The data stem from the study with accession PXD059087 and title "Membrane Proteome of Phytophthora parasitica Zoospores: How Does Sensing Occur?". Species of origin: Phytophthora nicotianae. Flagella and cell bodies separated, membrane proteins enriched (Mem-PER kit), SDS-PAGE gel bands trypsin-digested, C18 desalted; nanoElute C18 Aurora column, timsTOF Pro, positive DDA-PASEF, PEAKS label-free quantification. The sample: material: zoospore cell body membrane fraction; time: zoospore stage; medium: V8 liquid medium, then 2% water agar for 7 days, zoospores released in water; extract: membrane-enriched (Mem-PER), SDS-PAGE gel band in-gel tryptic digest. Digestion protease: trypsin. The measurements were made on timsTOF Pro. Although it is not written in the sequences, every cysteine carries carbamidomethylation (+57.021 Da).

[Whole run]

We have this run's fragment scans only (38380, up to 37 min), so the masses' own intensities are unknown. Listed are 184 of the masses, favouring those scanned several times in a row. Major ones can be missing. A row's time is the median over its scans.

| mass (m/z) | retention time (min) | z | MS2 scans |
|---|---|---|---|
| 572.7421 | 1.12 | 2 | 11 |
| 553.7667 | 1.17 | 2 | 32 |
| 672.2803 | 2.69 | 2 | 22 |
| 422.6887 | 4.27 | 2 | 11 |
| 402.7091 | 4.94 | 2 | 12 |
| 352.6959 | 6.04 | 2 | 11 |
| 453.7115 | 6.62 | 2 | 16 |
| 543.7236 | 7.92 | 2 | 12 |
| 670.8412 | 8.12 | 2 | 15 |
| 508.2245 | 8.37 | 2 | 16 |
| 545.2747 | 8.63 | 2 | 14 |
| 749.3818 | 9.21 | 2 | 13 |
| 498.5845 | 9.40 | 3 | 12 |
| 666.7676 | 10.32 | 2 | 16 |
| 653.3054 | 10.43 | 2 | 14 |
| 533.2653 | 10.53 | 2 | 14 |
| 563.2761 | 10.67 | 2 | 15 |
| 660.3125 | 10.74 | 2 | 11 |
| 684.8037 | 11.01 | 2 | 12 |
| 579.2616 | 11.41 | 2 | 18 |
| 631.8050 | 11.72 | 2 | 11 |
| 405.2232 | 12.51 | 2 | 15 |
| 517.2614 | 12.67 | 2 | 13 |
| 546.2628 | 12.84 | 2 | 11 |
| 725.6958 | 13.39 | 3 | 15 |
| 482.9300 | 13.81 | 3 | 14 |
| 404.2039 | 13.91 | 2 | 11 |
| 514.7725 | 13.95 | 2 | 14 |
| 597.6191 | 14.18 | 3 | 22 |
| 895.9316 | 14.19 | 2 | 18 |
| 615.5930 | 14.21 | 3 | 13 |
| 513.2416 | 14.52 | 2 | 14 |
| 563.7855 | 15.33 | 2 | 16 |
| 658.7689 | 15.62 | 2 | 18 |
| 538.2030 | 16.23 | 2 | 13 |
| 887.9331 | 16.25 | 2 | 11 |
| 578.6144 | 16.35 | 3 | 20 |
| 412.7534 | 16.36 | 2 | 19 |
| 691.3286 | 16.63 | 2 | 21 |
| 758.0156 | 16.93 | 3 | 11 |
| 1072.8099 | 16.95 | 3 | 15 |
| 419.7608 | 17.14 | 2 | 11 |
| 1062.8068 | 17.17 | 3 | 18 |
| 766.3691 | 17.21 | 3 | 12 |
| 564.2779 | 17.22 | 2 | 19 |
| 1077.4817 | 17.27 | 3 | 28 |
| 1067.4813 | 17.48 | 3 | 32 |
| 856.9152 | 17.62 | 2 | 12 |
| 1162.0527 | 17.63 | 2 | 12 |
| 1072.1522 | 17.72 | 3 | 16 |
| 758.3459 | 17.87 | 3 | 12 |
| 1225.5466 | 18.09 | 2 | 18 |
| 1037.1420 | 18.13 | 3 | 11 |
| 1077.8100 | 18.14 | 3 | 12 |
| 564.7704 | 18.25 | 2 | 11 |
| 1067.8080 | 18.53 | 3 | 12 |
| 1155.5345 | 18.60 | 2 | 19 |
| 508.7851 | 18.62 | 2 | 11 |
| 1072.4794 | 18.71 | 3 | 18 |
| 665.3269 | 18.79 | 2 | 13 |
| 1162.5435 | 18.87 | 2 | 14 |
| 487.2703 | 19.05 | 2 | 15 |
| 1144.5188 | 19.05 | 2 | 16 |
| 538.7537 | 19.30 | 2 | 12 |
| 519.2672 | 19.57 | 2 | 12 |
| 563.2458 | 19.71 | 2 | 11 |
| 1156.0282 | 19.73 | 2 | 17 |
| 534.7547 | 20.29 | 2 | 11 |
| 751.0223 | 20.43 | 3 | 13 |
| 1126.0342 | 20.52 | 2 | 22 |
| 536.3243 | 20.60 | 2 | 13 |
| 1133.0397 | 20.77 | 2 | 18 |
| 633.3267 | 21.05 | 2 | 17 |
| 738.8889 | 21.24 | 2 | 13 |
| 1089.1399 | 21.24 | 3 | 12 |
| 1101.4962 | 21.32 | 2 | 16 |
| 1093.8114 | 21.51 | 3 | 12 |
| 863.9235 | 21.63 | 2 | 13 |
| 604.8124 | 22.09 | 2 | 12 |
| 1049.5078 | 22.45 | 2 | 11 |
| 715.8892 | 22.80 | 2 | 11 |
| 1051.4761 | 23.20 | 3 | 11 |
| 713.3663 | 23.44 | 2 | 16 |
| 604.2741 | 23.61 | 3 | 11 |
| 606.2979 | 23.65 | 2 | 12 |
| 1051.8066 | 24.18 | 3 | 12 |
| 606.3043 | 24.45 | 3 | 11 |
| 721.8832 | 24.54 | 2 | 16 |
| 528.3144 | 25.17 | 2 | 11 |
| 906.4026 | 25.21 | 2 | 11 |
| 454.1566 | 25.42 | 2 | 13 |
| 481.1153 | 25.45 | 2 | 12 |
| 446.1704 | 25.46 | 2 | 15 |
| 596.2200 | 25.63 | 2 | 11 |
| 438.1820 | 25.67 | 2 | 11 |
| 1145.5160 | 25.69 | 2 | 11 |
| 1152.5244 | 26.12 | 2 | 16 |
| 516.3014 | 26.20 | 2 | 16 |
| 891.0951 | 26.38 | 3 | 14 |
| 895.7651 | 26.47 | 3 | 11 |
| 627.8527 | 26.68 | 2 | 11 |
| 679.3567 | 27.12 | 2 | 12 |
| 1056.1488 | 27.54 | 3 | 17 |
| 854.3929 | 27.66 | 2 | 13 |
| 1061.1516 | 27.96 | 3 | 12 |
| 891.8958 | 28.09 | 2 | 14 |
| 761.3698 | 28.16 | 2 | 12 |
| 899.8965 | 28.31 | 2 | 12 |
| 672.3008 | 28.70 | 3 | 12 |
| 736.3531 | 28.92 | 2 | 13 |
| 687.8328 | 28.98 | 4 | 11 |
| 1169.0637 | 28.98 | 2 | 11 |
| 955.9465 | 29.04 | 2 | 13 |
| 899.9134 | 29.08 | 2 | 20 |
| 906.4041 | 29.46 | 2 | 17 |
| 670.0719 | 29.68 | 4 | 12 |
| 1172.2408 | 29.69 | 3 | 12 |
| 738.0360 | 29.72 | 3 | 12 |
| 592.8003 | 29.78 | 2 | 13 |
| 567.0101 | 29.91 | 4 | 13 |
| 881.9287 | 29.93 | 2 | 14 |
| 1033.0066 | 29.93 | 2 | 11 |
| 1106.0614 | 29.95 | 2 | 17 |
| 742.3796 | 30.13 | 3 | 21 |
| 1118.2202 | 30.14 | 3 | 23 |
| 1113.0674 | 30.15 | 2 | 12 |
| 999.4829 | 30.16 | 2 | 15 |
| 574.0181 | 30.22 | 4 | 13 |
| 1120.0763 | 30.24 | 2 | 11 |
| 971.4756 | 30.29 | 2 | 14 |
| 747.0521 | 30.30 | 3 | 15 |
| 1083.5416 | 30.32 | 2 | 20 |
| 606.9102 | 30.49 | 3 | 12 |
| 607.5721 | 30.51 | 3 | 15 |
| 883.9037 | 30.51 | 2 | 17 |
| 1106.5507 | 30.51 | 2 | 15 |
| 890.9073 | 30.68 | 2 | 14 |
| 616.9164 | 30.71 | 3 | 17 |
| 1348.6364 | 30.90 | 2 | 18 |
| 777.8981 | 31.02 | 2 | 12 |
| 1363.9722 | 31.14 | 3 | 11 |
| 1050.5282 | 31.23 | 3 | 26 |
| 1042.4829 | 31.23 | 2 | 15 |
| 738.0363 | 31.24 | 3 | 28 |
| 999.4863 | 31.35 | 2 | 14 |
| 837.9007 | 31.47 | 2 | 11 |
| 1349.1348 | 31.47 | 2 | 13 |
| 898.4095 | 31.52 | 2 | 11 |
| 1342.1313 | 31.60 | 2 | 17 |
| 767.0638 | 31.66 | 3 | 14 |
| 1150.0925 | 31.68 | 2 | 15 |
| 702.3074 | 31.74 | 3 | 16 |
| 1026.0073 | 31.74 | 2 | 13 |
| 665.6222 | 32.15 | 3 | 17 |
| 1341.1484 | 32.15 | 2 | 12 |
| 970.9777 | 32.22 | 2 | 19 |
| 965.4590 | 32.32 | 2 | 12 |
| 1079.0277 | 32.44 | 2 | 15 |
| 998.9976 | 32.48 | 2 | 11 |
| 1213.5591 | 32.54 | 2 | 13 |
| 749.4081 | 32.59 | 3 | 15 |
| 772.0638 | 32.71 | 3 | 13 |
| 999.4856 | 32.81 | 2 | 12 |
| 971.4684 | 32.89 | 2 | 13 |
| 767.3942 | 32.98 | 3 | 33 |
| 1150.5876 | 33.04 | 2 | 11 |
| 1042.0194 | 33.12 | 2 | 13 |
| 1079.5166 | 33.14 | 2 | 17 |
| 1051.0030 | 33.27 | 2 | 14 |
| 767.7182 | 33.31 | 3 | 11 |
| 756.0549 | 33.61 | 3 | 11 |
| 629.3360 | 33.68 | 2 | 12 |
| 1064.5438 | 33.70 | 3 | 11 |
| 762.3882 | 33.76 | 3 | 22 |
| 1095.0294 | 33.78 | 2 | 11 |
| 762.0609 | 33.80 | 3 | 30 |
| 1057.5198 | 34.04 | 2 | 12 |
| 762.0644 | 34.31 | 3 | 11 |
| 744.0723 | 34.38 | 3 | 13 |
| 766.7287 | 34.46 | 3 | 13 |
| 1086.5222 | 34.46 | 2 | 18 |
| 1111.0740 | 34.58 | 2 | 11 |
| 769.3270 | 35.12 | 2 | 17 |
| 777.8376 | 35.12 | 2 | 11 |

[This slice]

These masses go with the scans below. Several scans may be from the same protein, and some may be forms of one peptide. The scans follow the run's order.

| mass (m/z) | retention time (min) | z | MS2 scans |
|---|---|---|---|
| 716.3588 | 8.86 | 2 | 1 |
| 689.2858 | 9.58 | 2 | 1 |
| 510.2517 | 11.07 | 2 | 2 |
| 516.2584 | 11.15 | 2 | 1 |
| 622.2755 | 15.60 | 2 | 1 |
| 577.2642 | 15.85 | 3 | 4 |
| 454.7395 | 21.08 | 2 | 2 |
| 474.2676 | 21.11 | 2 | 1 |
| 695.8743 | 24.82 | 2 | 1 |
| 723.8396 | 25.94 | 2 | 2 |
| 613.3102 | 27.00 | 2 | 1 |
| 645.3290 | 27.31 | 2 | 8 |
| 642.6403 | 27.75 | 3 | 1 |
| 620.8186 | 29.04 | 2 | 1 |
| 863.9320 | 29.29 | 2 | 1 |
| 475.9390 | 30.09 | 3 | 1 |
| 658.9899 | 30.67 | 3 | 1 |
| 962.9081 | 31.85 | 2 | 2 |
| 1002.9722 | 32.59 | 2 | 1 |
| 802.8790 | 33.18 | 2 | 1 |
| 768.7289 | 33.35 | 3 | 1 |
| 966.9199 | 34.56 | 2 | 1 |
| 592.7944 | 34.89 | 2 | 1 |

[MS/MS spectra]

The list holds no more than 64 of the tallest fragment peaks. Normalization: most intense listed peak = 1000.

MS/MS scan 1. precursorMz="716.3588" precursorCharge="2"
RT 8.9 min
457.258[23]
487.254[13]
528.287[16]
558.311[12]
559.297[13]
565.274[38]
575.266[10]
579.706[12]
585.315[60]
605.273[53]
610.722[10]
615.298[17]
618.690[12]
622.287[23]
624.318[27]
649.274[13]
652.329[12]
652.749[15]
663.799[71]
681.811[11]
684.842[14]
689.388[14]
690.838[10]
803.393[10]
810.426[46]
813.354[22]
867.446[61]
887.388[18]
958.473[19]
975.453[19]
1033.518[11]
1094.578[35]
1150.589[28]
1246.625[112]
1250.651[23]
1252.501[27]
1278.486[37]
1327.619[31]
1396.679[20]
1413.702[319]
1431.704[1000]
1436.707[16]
Assignments: 457.258 -> y4 | 528.287 -> y5 +A | 585.315 -> y6 +G | 810.426 -> y8 +PQ | 867.446 -> y9 +G | 1246.625 -> y13 | 652.329 -> y14^2 +G | 565.274 -> b6 | 622.287 -> b7 +G | 975.453 -> b11 | 615.298 -> y13-17^2 | 605.273 -> b7-17 | 887.388 -> b10-17 | 1431.704 -> precursor
Match: QGPGPQGPQGAPANR (99%)

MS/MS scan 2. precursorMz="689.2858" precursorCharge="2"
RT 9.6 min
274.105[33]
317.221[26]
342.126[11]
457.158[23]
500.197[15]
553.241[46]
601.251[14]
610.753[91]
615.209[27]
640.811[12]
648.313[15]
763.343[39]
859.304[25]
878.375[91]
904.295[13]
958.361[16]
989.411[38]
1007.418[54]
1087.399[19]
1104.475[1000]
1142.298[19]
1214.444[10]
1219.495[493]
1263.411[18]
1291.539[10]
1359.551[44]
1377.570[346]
Assignments: 317.221 -> y3 +AVK | 648.313 -> y6 +SDE | 763.343 -> y7 +D | 878.375 -> y8 +D | 1007.418 -> y9 +E | 1104.475 -> y10 +P | 1219.495 -> y11 +D | 274.105 -> b3 +SAD | 500.197 -> b5 +PE | 989.411 -> y9-18 | 601.251 -> y11-18^2 | 1377.570 -> precursor | 457.158 -> int DPED
Match: SADPEDDSDEAVK (99%)

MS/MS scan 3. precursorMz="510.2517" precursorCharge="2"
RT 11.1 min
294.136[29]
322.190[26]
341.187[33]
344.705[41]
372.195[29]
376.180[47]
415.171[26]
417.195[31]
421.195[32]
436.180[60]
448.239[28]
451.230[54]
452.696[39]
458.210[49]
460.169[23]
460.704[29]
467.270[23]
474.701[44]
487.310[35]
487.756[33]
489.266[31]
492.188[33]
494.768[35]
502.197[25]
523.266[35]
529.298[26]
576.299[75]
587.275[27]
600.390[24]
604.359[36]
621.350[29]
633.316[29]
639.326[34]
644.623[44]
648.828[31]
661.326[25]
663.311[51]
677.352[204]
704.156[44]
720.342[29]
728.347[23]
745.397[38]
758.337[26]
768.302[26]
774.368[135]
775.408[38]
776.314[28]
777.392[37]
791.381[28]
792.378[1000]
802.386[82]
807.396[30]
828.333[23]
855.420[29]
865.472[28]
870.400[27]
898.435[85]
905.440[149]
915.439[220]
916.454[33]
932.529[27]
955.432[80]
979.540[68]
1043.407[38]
Assignments: 376.180 -> y3 +DNK | 489.266 -> y4 +I | 576.299 -> y5 +S | 677.352 -> y6 +T | 792.378 -> y7 +D | 905.440 -> y8 +L | 774.368 -> y7-18 | 417.195 -> int LDTS
Match: NLDTSIDNK (99%)

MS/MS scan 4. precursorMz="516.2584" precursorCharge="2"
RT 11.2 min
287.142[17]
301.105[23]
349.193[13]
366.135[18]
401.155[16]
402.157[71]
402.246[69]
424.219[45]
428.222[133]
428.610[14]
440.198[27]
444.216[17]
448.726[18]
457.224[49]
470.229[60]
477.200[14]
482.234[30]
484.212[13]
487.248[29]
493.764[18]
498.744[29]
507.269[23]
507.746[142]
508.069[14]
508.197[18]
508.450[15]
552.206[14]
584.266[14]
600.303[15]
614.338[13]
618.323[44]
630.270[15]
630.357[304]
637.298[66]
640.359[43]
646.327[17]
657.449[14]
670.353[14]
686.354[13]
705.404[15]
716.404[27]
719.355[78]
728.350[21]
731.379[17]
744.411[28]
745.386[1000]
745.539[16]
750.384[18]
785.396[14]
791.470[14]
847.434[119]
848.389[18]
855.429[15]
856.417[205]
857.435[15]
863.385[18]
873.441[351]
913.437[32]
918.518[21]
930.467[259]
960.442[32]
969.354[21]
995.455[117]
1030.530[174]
Assignments: 402.246 -> y3 +NIR | 630.357 -> y5 +ID | 745.386 -> y6 +D | 873.441 -> y7 +Q | 930.467 -> y8 +G | 402.157 -> b4 | 630.270 -> b6 +ID | 728.350 -> y6-17 | 855.429 -> y7-18 | 856.417 -> y7-17 | 428.222 -> y7-18^2 | 913.437 -> y8-17 | 457.224 -> y8-17^2 | 507.746 -> precursor-17^2
Match: TGQDIDNIR (99%)

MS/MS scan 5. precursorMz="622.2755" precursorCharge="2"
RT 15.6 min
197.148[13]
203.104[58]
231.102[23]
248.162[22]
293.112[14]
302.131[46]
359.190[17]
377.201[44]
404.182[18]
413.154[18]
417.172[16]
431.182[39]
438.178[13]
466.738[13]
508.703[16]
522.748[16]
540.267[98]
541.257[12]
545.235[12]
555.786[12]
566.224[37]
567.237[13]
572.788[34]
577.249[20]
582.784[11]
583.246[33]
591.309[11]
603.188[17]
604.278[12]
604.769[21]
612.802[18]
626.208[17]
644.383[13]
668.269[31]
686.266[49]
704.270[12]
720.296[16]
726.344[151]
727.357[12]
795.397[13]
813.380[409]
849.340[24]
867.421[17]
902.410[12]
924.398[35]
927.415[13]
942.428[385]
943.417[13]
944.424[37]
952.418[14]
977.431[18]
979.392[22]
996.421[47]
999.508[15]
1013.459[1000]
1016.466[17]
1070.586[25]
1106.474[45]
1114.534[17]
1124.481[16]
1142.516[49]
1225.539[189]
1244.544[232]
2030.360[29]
Assignments: 248.162 -> y2 +TK | 377.201 -> y3 +Q[+0.9840] | 540.267 -> y4 +Y | 726.344 -> y5 +W | 813.380 -> y6 +S | 942.428 -> y7 +E | 1013.459 -> y8 +A | 1142.516 -> y9 +E | 231.102 -> b2 +TE | 302.131 -> b3 +A | 431.182 -> b4 +E | 359.190 -> y3-18 | 924.398 -> y7-18 | 996.421 -> y8-17 | 1124.481 -> y9-18 | 686.266 -> b6-18 | 849.340 -> b7-18 | 203.104 -> a2 | 293.112 -> int YQ[+0.9840] | 566.224 -> int ESWY
Match: TEAESWYQ[+0.9840]TK (99%)

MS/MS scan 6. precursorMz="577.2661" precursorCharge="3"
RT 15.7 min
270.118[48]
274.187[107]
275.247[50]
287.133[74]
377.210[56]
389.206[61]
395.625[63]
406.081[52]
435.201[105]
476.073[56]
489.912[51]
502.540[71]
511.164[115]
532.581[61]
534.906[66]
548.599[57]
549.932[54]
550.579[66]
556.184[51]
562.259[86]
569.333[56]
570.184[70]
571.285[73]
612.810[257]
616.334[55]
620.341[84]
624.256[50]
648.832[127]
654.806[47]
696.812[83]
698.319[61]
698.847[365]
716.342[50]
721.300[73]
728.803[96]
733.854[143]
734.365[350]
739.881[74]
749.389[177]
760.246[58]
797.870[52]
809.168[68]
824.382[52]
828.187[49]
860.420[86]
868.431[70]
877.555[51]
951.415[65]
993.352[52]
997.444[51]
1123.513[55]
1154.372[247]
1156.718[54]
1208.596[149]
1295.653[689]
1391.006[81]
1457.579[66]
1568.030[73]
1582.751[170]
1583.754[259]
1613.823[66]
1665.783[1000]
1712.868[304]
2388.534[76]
Assignments: 274.187 -> y2 +VR | 616.334 -> y6 | 377.210 -> y7^2 +H | 868.431 -> y8 +D | 612.810 -> y11^2 +NEI | 1295.653 -> y12 +A | 698.847 -> y13^2 +T | 734.365 -> y14^2 +A | 489.912 -> y14^3 | 1582.751 -> y15 +D | 728.803 -> b14^2 | 1583.754 -> y15+i
Match: M[+15.9949]DATANEIDHAGVDVR (99%)

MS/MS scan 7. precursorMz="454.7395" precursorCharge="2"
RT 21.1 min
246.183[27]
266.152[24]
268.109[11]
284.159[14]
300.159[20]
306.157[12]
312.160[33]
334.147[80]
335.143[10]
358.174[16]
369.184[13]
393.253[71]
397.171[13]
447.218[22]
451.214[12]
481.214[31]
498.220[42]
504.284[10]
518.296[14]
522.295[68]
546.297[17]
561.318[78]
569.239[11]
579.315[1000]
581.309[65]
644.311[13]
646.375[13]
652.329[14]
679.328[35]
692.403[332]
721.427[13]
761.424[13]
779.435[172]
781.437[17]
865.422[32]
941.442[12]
Assignments: 246.183 -> y2 +VK | 393.253 -> y3 +F | 522.295 -> y4 +E | 579.315 -> y5 +G | 692.403 -> y6 +L | 779.435 -> y7 +S | 504.284 -> y4-18 | 761.424 -> y7-18 | 312.160 -> b3-18 | 498.220 -> b5-18 | 300.159 -> int LGE
Match: ESLGEFVK (99%)

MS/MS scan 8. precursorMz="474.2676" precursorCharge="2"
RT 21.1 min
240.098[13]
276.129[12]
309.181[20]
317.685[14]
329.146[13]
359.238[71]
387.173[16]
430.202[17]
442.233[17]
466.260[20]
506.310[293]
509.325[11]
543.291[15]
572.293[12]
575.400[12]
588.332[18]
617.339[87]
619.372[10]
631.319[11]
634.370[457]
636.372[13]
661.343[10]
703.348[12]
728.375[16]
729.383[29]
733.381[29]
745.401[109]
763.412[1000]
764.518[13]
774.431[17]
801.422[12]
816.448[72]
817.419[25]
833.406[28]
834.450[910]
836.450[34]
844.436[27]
Assignments: 359.238 -> y3 +AIR | 506.310 -> y4 +F | 634.370 -> y5 +Q | 317.685 -> y5^2 | 763.412 -> y6 +E | 834.450 -> y7 +A | 442.233 -> b4 | 617.339 -> y5-17 | 745.401 -> y6-18 | 817.419 -> y7-17 | 329.146 -> int AEQ
Match: LAEQFAIR (99%)

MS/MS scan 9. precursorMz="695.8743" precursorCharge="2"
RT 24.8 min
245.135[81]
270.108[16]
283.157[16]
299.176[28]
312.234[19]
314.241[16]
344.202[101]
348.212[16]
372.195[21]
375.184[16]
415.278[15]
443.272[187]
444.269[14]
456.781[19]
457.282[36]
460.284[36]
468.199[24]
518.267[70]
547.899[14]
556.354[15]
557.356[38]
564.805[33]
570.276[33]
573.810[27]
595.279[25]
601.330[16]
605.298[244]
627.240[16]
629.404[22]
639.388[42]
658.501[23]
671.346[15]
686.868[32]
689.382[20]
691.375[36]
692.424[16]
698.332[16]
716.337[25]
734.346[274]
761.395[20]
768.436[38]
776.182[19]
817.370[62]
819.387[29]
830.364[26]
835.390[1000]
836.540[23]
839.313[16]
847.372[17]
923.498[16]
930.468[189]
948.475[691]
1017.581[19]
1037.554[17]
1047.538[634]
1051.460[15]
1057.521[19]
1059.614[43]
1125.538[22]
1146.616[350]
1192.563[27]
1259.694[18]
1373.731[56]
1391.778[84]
Assignments: 518.267 -> y5 | 605.298 -> y6 +S | 734.346 -> y7 +E | 835.390 -> y8 +T | 948.475 -> y9 +L | 1047.538 -> y10 +V | 1146.616 -> y11 +V | 573.810 -> y11^2 | 1259.694 -> y12 +I | 245.135 -> b2 +MI | 344.202 -> b3 +V | 443.272 -> b4 +V | 556.354 -> b5 +L | 716.337 -> y7-18 | 817.370 -> y8-18 | 930.468 -> y9-18 | 564.805 -> y11-18^2 | 639.388 -> b6-18 | 768.436 -> b7-18 | 686.868 -> precursor-18^2
Match: MIVVLTESGNTAR (99%)

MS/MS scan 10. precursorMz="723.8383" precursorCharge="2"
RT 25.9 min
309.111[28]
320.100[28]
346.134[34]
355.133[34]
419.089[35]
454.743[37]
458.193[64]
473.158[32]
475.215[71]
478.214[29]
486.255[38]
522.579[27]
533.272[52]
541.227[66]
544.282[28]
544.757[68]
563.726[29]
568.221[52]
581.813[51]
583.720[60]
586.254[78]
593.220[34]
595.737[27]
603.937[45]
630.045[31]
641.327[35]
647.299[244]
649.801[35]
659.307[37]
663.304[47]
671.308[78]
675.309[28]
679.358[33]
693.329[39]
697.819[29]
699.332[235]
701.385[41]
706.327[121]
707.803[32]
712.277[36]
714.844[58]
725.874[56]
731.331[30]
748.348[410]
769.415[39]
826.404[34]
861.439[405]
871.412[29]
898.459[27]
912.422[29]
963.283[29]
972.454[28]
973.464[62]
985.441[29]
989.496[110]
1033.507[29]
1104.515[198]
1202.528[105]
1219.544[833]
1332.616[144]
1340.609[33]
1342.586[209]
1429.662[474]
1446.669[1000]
Assignments: 647.299 -> y5 | 748.348 -> y6 +T | 861.439 -> y7 +L | 989.496 -> y8 +Q | 1104.515 -> y9 +D | 1219.544 -> y10 +D | 1332.616 -> y11 +L | 458.193 -> b4 | 586.254 -> b5 +Q | 699.332 -> b6 +L | 731.331 -> y6-17 | 972.454 -> y8-17 | 1202.528 -> y10-17 | 714.844 -> precursor-18^2 | 1446.669 -> precursor
Match: NLDDQLTDDELR (99%)

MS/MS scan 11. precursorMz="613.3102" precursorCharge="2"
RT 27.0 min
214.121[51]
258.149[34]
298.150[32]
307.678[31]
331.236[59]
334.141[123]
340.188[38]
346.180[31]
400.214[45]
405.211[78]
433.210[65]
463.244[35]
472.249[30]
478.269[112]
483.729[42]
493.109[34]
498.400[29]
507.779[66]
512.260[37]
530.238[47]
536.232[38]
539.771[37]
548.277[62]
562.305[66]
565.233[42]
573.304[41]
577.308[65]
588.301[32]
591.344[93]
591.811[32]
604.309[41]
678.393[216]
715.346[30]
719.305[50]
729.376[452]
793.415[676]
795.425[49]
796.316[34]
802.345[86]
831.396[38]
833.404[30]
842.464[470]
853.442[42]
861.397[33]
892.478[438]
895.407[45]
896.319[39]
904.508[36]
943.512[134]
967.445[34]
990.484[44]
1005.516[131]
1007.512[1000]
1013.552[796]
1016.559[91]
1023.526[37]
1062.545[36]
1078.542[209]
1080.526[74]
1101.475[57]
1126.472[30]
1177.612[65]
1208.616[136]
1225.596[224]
Assignments: 331.236 -> y3 +IAK | 478.269 -> y4 +M[+15.9949] | 591.344 -> y5 +I | 678.393 -> y6 +S | 793.415 -> y7 +D | 892.478 -> y8 +V | 1007.512 -> y9 +D | 1078.542 -> y10 +A | 539.771 -> y10^2 | 334.141 -> b3 +FAD | 433.210 -> b4 +V | 943.512 -> y9-64 | 990.484 -> y9-17 | 507.779 -> y10-64^2 | 831.396 -> b8-64 | 604.309 -> precursor-18^2
Match: FADVDSIM[+15.9949]IAK (99%)

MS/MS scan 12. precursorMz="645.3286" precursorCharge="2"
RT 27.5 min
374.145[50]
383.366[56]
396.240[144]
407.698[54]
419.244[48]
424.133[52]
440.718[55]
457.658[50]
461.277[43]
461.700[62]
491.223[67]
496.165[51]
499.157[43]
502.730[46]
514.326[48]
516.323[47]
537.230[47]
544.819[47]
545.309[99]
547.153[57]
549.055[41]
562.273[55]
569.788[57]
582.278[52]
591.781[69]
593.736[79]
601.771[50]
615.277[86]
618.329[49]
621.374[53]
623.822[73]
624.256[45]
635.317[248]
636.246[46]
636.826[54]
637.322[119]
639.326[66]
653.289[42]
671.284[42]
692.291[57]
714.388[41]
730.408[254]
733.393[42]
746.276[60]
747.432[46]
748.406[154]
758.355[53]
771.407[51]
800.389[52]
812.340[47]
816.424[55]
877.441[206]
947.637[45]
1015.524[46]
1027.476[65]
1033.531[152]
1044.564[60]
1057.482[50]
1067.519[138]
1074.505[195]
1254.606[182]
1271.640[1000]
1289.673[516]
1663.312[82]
Assignments: 419.244 -> y3 +IMR | 635.317 -> y5 +ES | 748.406 -> y6 +L | 877.441 -> y7 +E | 1033.531 -> y9 +GV | 1015.524 -> y9-18 | 637.322 -> b6-18 | 636.826 -> precursor-17^2
Match: QQGVELESIMR (90%)

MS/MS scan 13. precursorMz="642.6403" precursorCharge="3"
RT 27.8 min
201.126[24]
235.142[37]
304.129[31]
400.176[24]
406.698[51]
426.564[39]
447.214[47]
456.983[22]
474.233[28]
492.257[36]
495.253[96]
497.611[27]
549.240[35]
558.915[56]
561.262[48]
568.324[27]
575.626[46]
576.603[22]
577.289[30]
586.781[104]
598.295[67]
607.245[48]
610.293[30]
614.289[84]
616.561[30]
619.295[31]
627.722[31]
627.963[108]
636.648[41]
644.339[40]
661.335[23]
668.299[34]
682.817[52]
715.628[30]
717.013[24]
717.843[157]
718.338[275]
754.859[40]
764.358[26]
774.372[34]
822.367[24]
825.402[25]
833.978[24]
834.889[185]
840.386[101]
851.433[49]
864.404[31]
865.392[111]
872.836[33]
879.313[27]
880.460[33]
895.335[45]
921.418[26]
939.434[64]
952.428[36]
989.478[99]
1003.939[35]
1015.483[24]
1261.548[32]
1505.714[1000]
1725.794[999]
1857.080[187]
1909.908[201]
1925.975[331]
Assignments: 561.262 -> y5 | 774.372 -> y7 +NV | 586.781 -> y10^2 +NFH | 717.843 -> y12^2 +YV | 1505.714 -> y13 +A | 834.889 -> y14^2 +Y | 1725.794 -> y15 +G | 201.126 -> b2 +SL | 1015.483 -> b9 | 447.214 -> y8-18^2 | 474.233 -> b5-18 | 636.648 -> precursor-18^3
Match: SLGYAYVNFHNVADAER (99%)

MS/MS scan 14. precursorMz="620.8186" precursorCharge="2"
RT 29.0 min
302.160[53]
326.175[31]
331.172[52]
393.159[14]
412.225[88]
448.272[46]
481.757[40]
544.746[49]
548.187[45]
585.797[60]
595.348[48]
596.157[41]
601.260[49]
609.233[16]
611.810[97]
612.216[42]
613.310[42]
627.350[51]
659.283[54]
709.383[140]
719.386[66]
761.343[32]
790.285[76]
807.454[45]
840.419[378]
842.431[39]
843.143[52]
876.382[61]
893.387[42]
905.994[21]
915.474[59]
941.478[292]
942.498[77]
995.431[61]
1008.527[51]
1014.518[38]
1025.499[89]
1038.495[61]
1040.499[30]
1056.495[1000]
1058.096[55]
Assignments: 448.272 -> y4 | 595.348 -> y5 +F | 709.383 -> y6 +N | 840.419 -> y7 +M | 941.478 -> y8 +T | 1056.495 -> y9 +D | 1038.495 -> y9-18 | 876.382 -> b8-18 | 611.810 -> precursor-18^2 | 393.159 -> int MNF
Match: ALDTMNFTSIK (99%)

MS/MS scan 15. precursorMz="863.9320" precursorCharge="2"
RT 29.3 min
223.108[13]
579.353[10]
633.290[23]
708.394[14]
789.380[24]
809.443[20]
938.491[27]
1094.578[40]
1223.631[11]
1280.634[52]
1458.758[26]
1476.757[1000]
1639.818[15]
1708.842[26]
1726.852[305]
Assignments: 579.353 -> y5 | 708.394 -> y6 +E | 809.443 -> y7 +T | 938.491 -> y8 +E | 1094.578 -> y10 +GV | 1223.631 -> y11 +E | 1280.634 -> y12 +G | 1476.757 -> y14 +PV | 1639.818 -> y15 +Y | 633.290 -> b6 | 789.380 -> b8 +GV | 1458.758 -> y14-18 | 223.108 -> a2 | 1726.852 -> precursor
Match: SYPVGEGVETELYVGK (99%)

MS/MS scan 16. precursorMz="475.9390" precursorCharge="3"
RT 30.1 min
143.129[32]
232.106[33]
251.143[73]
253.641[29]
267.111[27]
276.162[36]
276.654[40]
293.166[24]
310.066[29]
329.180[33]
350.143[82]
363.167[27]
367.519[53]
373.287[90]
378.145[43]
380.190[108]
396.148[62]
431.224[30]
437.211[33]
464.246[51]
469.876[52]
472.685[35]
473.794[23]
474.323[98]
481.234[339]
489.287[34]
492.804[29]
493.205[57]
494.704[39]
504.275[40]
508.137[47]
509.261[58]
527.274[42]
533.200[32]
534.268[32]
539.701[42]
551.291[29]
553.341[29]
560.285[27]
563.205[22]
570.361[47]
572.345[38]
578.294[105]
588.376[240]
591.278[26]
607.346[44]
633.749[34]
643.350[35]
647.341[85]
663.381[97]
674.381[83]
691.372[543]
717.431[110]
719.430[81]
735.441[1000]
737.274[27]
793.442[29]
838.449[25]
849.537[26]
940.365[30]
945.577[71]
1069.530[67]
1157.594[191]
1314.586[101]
Assignments: 373.287 -> y3 +LLK | 474.323 -> y4 +T | 588.376 -> y5 +N | 735.441 -> y6 +F | 945.577 -> y8 +PI | 380.190 -> b3 +IHE | 481.234 -> b4 +T | 578.294 -> b5 +P | 691.372 -> b6 +I | 838.449 -> b7 +F | 527.274 -> b9^2 +NT | 570.361 -> y5-18 | 717.431 -> y6-18 | 560.285 -> b5-18 | 663.381 -> a6 | 267.111 -> int HE | 329.180 -> int NTL | 363.167 -> int FNT
Match: IHETPIFNTLLK (99%)

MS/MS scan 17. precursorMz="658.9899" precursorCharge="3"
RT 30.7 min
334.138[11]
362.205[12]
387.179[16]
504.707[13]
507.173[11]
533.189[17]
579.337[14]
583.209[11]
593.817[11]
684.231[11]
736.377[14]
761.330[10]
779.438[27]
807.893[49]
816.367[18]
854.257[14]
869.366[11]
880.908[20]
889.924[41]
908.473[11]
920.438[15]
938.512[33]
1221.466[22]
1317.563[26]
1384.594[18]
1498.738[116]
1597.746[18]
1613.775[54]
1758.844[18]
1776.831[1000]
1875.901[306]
Assignments: 779.438 -> y7 | 908.473 -> y8 +E | 1498.738 -> y13 | 1613.775 -> y14 +D | 1776.831 -> y15 +Y | 1875.901 -> y16 +V | 362.205 -> b3 +VVY | 1758.844 -> y15-18 | 334.138 -> int GEF
Match: VVYDGEFEKESLGEFVK (90%)

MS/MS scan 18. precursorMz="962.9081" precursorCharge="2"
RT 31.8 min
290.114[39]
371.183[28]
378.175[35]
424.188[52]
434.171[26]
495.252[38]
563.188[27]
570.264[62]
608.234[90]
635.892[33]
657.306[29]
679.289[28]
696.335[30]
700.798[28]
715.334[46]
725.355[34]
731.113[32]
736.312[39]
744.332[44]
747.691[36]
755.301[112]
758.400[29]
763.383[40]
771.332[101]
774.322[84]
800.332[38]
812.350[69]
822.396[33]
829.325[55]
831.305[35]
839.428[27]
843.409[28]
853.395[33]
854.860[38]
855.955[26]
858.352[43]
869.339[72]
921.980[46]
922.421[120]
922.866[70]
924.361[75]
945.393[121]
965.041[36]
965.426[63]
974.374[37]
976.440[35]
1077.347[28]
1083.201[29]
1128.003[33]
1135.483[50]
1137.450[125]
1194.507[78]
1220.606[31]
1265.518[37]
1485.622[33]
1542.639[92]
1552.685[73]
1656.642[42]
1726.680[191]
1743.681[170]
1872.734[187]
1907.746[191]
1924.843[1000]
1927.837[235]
Assignments: nothing assigned
Match: unidentified

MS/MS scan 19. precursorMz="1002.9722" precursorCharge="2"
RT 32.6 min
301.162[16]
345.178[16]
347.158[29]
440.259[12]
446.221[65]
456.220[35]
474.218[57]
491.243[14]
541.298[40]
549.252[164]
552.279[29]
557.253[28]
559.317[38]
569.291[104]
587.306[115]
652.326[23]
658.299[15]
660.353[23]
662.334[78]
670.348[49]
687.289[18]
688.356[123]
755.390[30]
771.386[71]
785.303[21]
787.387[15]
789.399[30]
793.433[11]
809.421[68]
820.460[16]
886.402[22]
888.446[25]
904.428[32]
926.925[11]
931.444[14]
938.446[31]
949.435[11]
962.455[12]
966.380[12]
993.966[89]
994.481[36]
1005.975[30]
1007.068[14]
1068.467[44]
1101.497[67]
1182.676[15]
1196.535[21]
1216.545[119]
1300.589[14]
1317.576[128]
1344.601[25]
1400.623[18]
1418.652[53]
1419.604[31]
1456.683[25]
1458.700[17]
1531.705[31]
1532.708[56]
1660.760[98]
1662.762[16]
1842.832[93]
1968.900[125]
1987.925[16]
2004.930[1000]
Assignments: 549.252 -> y5 | 662.334 -> y6 +L | 938.446 -> y8 +EF | 1101.497 -> y9 +Y | 1216.545 -> y10 +D | 1317.576 -> y11 +T | 1418.652 -> y12 +T | 1531.705 -> y13 +L | 1660.760 -> y14 +E | 345.178 -> b4 | 474.218 -> b5 +E | 587.306 -> b6 +L | 688.356 -> b7 +T | 789.399 -> b8 +T | 904.428 -> b9 +D | 1196.535 -> b11 +YE | 1456.683 -> b13 +FL | 1400.623 -> y12-18 | 1842.832 -> y16-18 | 569.291 -> b6-18 | 670.348 -> b7-18 | 771.386 -> b8-18 | 886.402 -> b9-18 | 660.353 -> a7 | 993.966 -> precursor-18^2 | 2004.930 -> precursor | 1532.708 -> y13+i
Match: GSTVELTTDYEFLGDETK (99%)

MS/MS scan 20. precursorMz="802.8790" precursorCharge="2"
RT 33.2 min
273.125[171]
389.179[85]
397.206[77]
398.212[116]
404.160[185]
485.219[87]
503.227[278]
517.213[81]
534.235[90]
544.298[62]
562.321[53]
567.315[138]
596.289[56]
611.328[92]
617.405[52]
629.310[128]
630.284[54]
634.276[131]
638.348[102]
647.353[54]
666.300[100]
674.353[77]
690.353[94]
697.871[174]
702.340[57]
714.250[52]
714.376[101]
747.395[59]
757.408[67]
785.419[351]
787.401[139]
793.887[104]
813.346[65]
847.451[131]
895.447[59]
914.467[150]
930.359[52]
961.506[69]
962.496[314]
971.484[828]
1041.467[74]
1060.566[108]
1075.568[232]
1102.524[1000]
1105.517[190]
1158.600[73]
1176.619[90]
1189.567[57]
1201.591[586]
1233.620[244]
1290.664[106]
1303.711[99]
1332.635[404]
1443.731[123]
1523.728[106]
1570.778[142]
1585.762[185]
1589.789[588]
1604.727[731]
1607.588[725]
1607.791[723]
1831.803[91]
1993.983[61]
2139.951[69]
Assignments: 397.206 -> y3 +YSK | 567.315 -> y5 +GL | 638.348 -> y6 +A | 785.419 -> y7 +F | 914.467 -> y8 +E | 971.484 -> y9 +G | 1102.524 -> y10 +M | 1201.591 -> y11 +V | 1332.635 -> y12 +M | 702.340 -> y13^2 +A | 404.160 -> b4 | 503.227 -> b5 +V | 634.276 -> b6 +M | 485.219 -> b5-18
Match: NSAMVMGEFAGLYSK (99%)

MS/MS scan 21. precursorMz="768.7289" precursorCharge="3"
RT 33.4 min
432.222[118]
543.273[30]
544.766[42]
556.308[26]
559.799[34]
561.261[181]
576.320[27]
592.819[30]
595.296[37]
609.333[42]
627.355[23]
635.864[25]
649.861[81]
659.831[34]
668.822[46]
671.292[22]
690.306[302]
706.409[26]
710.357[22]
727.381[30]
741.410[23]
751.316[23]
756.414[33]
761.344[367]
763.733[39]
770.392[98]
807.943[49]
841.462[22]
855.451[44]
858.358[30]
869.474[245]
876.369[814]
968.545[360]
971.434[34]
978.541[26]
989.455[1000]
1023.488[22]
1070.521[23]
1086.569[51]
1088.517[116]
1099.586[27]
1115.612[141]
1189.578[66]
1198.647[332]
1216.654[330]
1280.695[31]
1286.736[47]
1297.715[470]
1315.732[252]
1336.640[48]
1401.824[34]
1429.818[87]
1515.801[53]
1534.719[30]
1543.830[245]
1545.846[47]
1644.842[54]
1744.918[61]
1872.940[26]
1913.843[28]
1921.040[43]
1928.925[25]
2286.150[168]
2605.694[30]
Assignments: 432.222 -> y4 | 561.261 -> y5 +E | 690.306 -> y6 +E | 761.344 -> y7 +A | 876.369 -> y8 +D | 989.455 -> y9 +I | 1088.517 -> y10 +V | 544.766 -> y10^2 | 1189.578 -> y11 +T | 595.296 -> y11^2 | 1336.640 -> y12 +F | 668.822 -> y12^2 | 556.308 -> b5 | 770.392 -> b7 +DV | 869.474 -> b8 +V | 968.545 -> b9 +V | 1115.612 -> b10 +F | 1216.654 -> b11 +T | 1315.732 -> b12 +V | 1543.830 -> b14 +ID | 807.943 -> b15^2 +A | 1872.940 -> b17 +EE | 858.358 -> y8-18 | 971.434 -> y9-18 | 1070.521 -> y10-18 | 1023.488 -> y19-17^2 | 1198.647 -> b11-18 | 1297.715 -> b12-18 | 649.861 -> b12-17^2
Match: IKEANDVVVFTVIDAEEGEAR (99%)

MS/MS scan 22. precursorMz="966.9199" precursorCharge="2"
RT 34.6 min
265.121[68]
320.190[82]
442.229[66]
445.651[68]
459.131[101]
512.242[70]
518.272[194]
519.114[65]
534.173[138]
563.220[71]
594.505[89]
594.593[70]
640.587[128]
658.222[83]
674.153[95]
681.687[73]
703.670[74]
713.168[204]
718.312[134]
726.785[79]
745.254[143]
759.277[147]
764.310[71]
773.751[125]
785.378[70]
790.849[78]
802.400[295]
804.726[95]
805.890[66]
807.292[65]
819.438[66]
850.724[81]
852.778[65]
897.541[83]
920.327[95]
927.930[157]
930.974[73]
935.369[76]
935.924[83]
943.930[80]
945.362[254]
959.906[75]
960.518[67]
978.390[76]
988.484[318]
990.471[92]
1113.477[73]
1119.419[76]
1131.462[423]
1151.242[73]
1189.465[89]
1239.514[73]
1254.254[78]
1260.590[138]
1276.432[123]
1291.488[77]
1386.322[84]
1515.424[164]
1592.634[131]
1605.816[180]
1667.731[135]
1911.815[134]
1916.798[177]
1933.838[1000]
Assignments: 802.400 -> y9 | 988.484 -> y10 +W | 759.277 -> b6 | 945.362 -> b7 +W | 1131.462 -> b8 +W | 785.378 -> y9-17 | 718.312 -> y13-17^2
Match: TDTYYDWWGGGLENAGK (60%)

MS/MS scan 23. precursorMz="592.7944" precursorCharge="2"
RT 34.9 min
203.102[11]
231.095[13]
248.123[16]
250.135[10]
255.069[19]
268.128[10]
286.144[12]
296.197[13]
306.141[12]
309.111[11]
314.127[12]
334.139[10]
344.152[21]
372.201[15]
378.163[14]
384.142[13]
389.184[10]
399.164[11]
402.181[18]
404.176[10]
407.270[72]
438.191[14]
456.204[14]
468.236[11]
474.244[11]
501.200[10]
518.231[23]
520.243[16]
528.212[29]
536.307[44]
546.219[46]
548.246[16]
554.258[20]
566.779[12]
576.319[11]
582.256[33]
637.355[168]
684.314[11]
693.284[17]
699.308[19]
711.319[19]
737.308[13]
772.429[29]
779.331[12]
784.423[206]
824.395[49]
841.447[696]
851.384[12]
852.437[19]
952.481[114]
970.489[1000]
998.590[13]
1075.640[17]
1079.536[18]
Assignments: 407.270 -> y3 +FLK | 536.307 -> y4 +E | 637.355 -> y5 +T | 784.423 -> y6 +F | 841.447 -> y7 +G | 970.489 -> y8 +E | 344.152 -> b3 +DVE | 548.246 -> b5 +GF | 952.481 -> y8-18 | 520.243 -> a5 | 334.139 -> int EGF
Match: DVEGFTEFLK (99%)

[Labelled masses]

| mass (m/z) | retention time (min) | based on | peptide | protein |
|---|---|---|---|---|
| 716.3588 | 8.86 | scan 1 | QGPGPQGPQGAPANR | Polyadenylate-binding protein (W2N959) |
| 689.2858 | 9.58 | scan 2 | SADPEDDSDEAVK | Protein disulfide-isomerase (W2HVF7) |
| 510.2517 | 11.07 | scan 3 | NLDTSIDNK | Polyadenylate-binding protein (W2N959) |
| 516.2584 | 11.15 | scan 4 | TGQDIDNIR | Pyruvate kinase (W2GFJ7) |
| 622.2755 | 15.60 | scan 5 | TEAESWYQ[+0.9840]TK | - |
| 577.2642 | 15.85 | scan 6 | M[+15.9949]DATANEIDHAGVDVR | Protein disulfide-isomerase (W2HVF7) |
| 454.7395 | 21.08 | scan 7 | ESLGEFVK | Protein disulfide-isomerase (W2HVF7) |
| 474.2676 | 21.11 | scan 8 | LAEQFAIR | Protein disulfide-isomerase (W2HVF7) |
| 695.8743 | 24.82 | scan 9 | MIVVLTESGNTAR | Pyruvate kinase (W2GFJ7) |
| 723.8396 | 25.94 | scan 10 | NLDDQLTDDELR | Polyadenylate-binding protein (W2N959) |
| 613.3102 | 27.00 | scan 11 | FADVDSIM[+15.9949]IAK | Protein disulfide-isomerase (W2HVF7) |
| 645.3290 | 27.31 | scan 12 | QQGVELESIMR | Pyruvate kinase (W2GFJ7) |
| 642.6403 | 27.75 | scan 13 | SLGYAYVNFHNVADAER | Polyadenylate-binding protein (W2N959) |
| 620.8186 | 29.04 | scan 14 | ALDTMNFTSIK | Polyadenylate-binding protein (W2N959) |
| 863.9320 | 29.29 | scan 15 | SYPVGEGVETELYVGK | Polyadenylate-binding protein (W2N959) |
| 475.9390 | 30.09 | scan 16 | IHETPIFNTLLK | atp8 |
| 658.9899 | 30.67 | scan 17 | VVYDGEFEKESLGEFVK | Protein disulfide-isomerase (W2HVF7) |
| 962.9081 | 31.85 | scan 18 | unlabelled | - |
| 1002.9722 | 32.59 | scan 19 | GSTVELTTDYEFLGDETK | Pyruvate kinase (W2GFJ7) |
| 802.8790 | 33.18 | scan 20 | NSAMVMGEFAGLYSK | Major extracellular endoglucanase (A0A0W8C5U1) |
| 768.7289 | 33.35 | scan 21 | IKEANDVVVFTVIDAEEGEAR | Protein disulfide-isomerase (W2HVF7) |
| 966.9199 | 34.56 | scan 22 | TDTYYDWWGGGLENAGK (uncertain) | Major extracellular endoglucanase (A0A0W8C5U1), if the peptide is right |
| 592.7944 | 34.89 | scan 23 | DVEGFTEFLK | Protein disulfide-isomerase (W2HVF7) |

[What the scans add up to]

- Scans 1, 3, 10, 13, 14 and 15: 6 peptides of Polyadenylate-binding protein (AM587_10014816, W2N959). These scans cover residues 85-112, 139-147, 288-303, 338-349 and 515-529 of its 640 residues.
- Scans 2, 6, 7, 8, 11, 17, 21 and 23: 8 peptides of Protein disulfide-isomerase (L915_20410, W2HVF7). These scans cover residues 96-103, 154-174, 218-234, 367-379, 423-449 and 473-482 of its 521 residues.
- Scans 4, 9, 12 and 19: 4 peptides of Pyruvate kinase (L915_13434, W2GFJ7). These scans cover residues 9-19, 113-130, 222-230 and 405-417 of its 505 residues.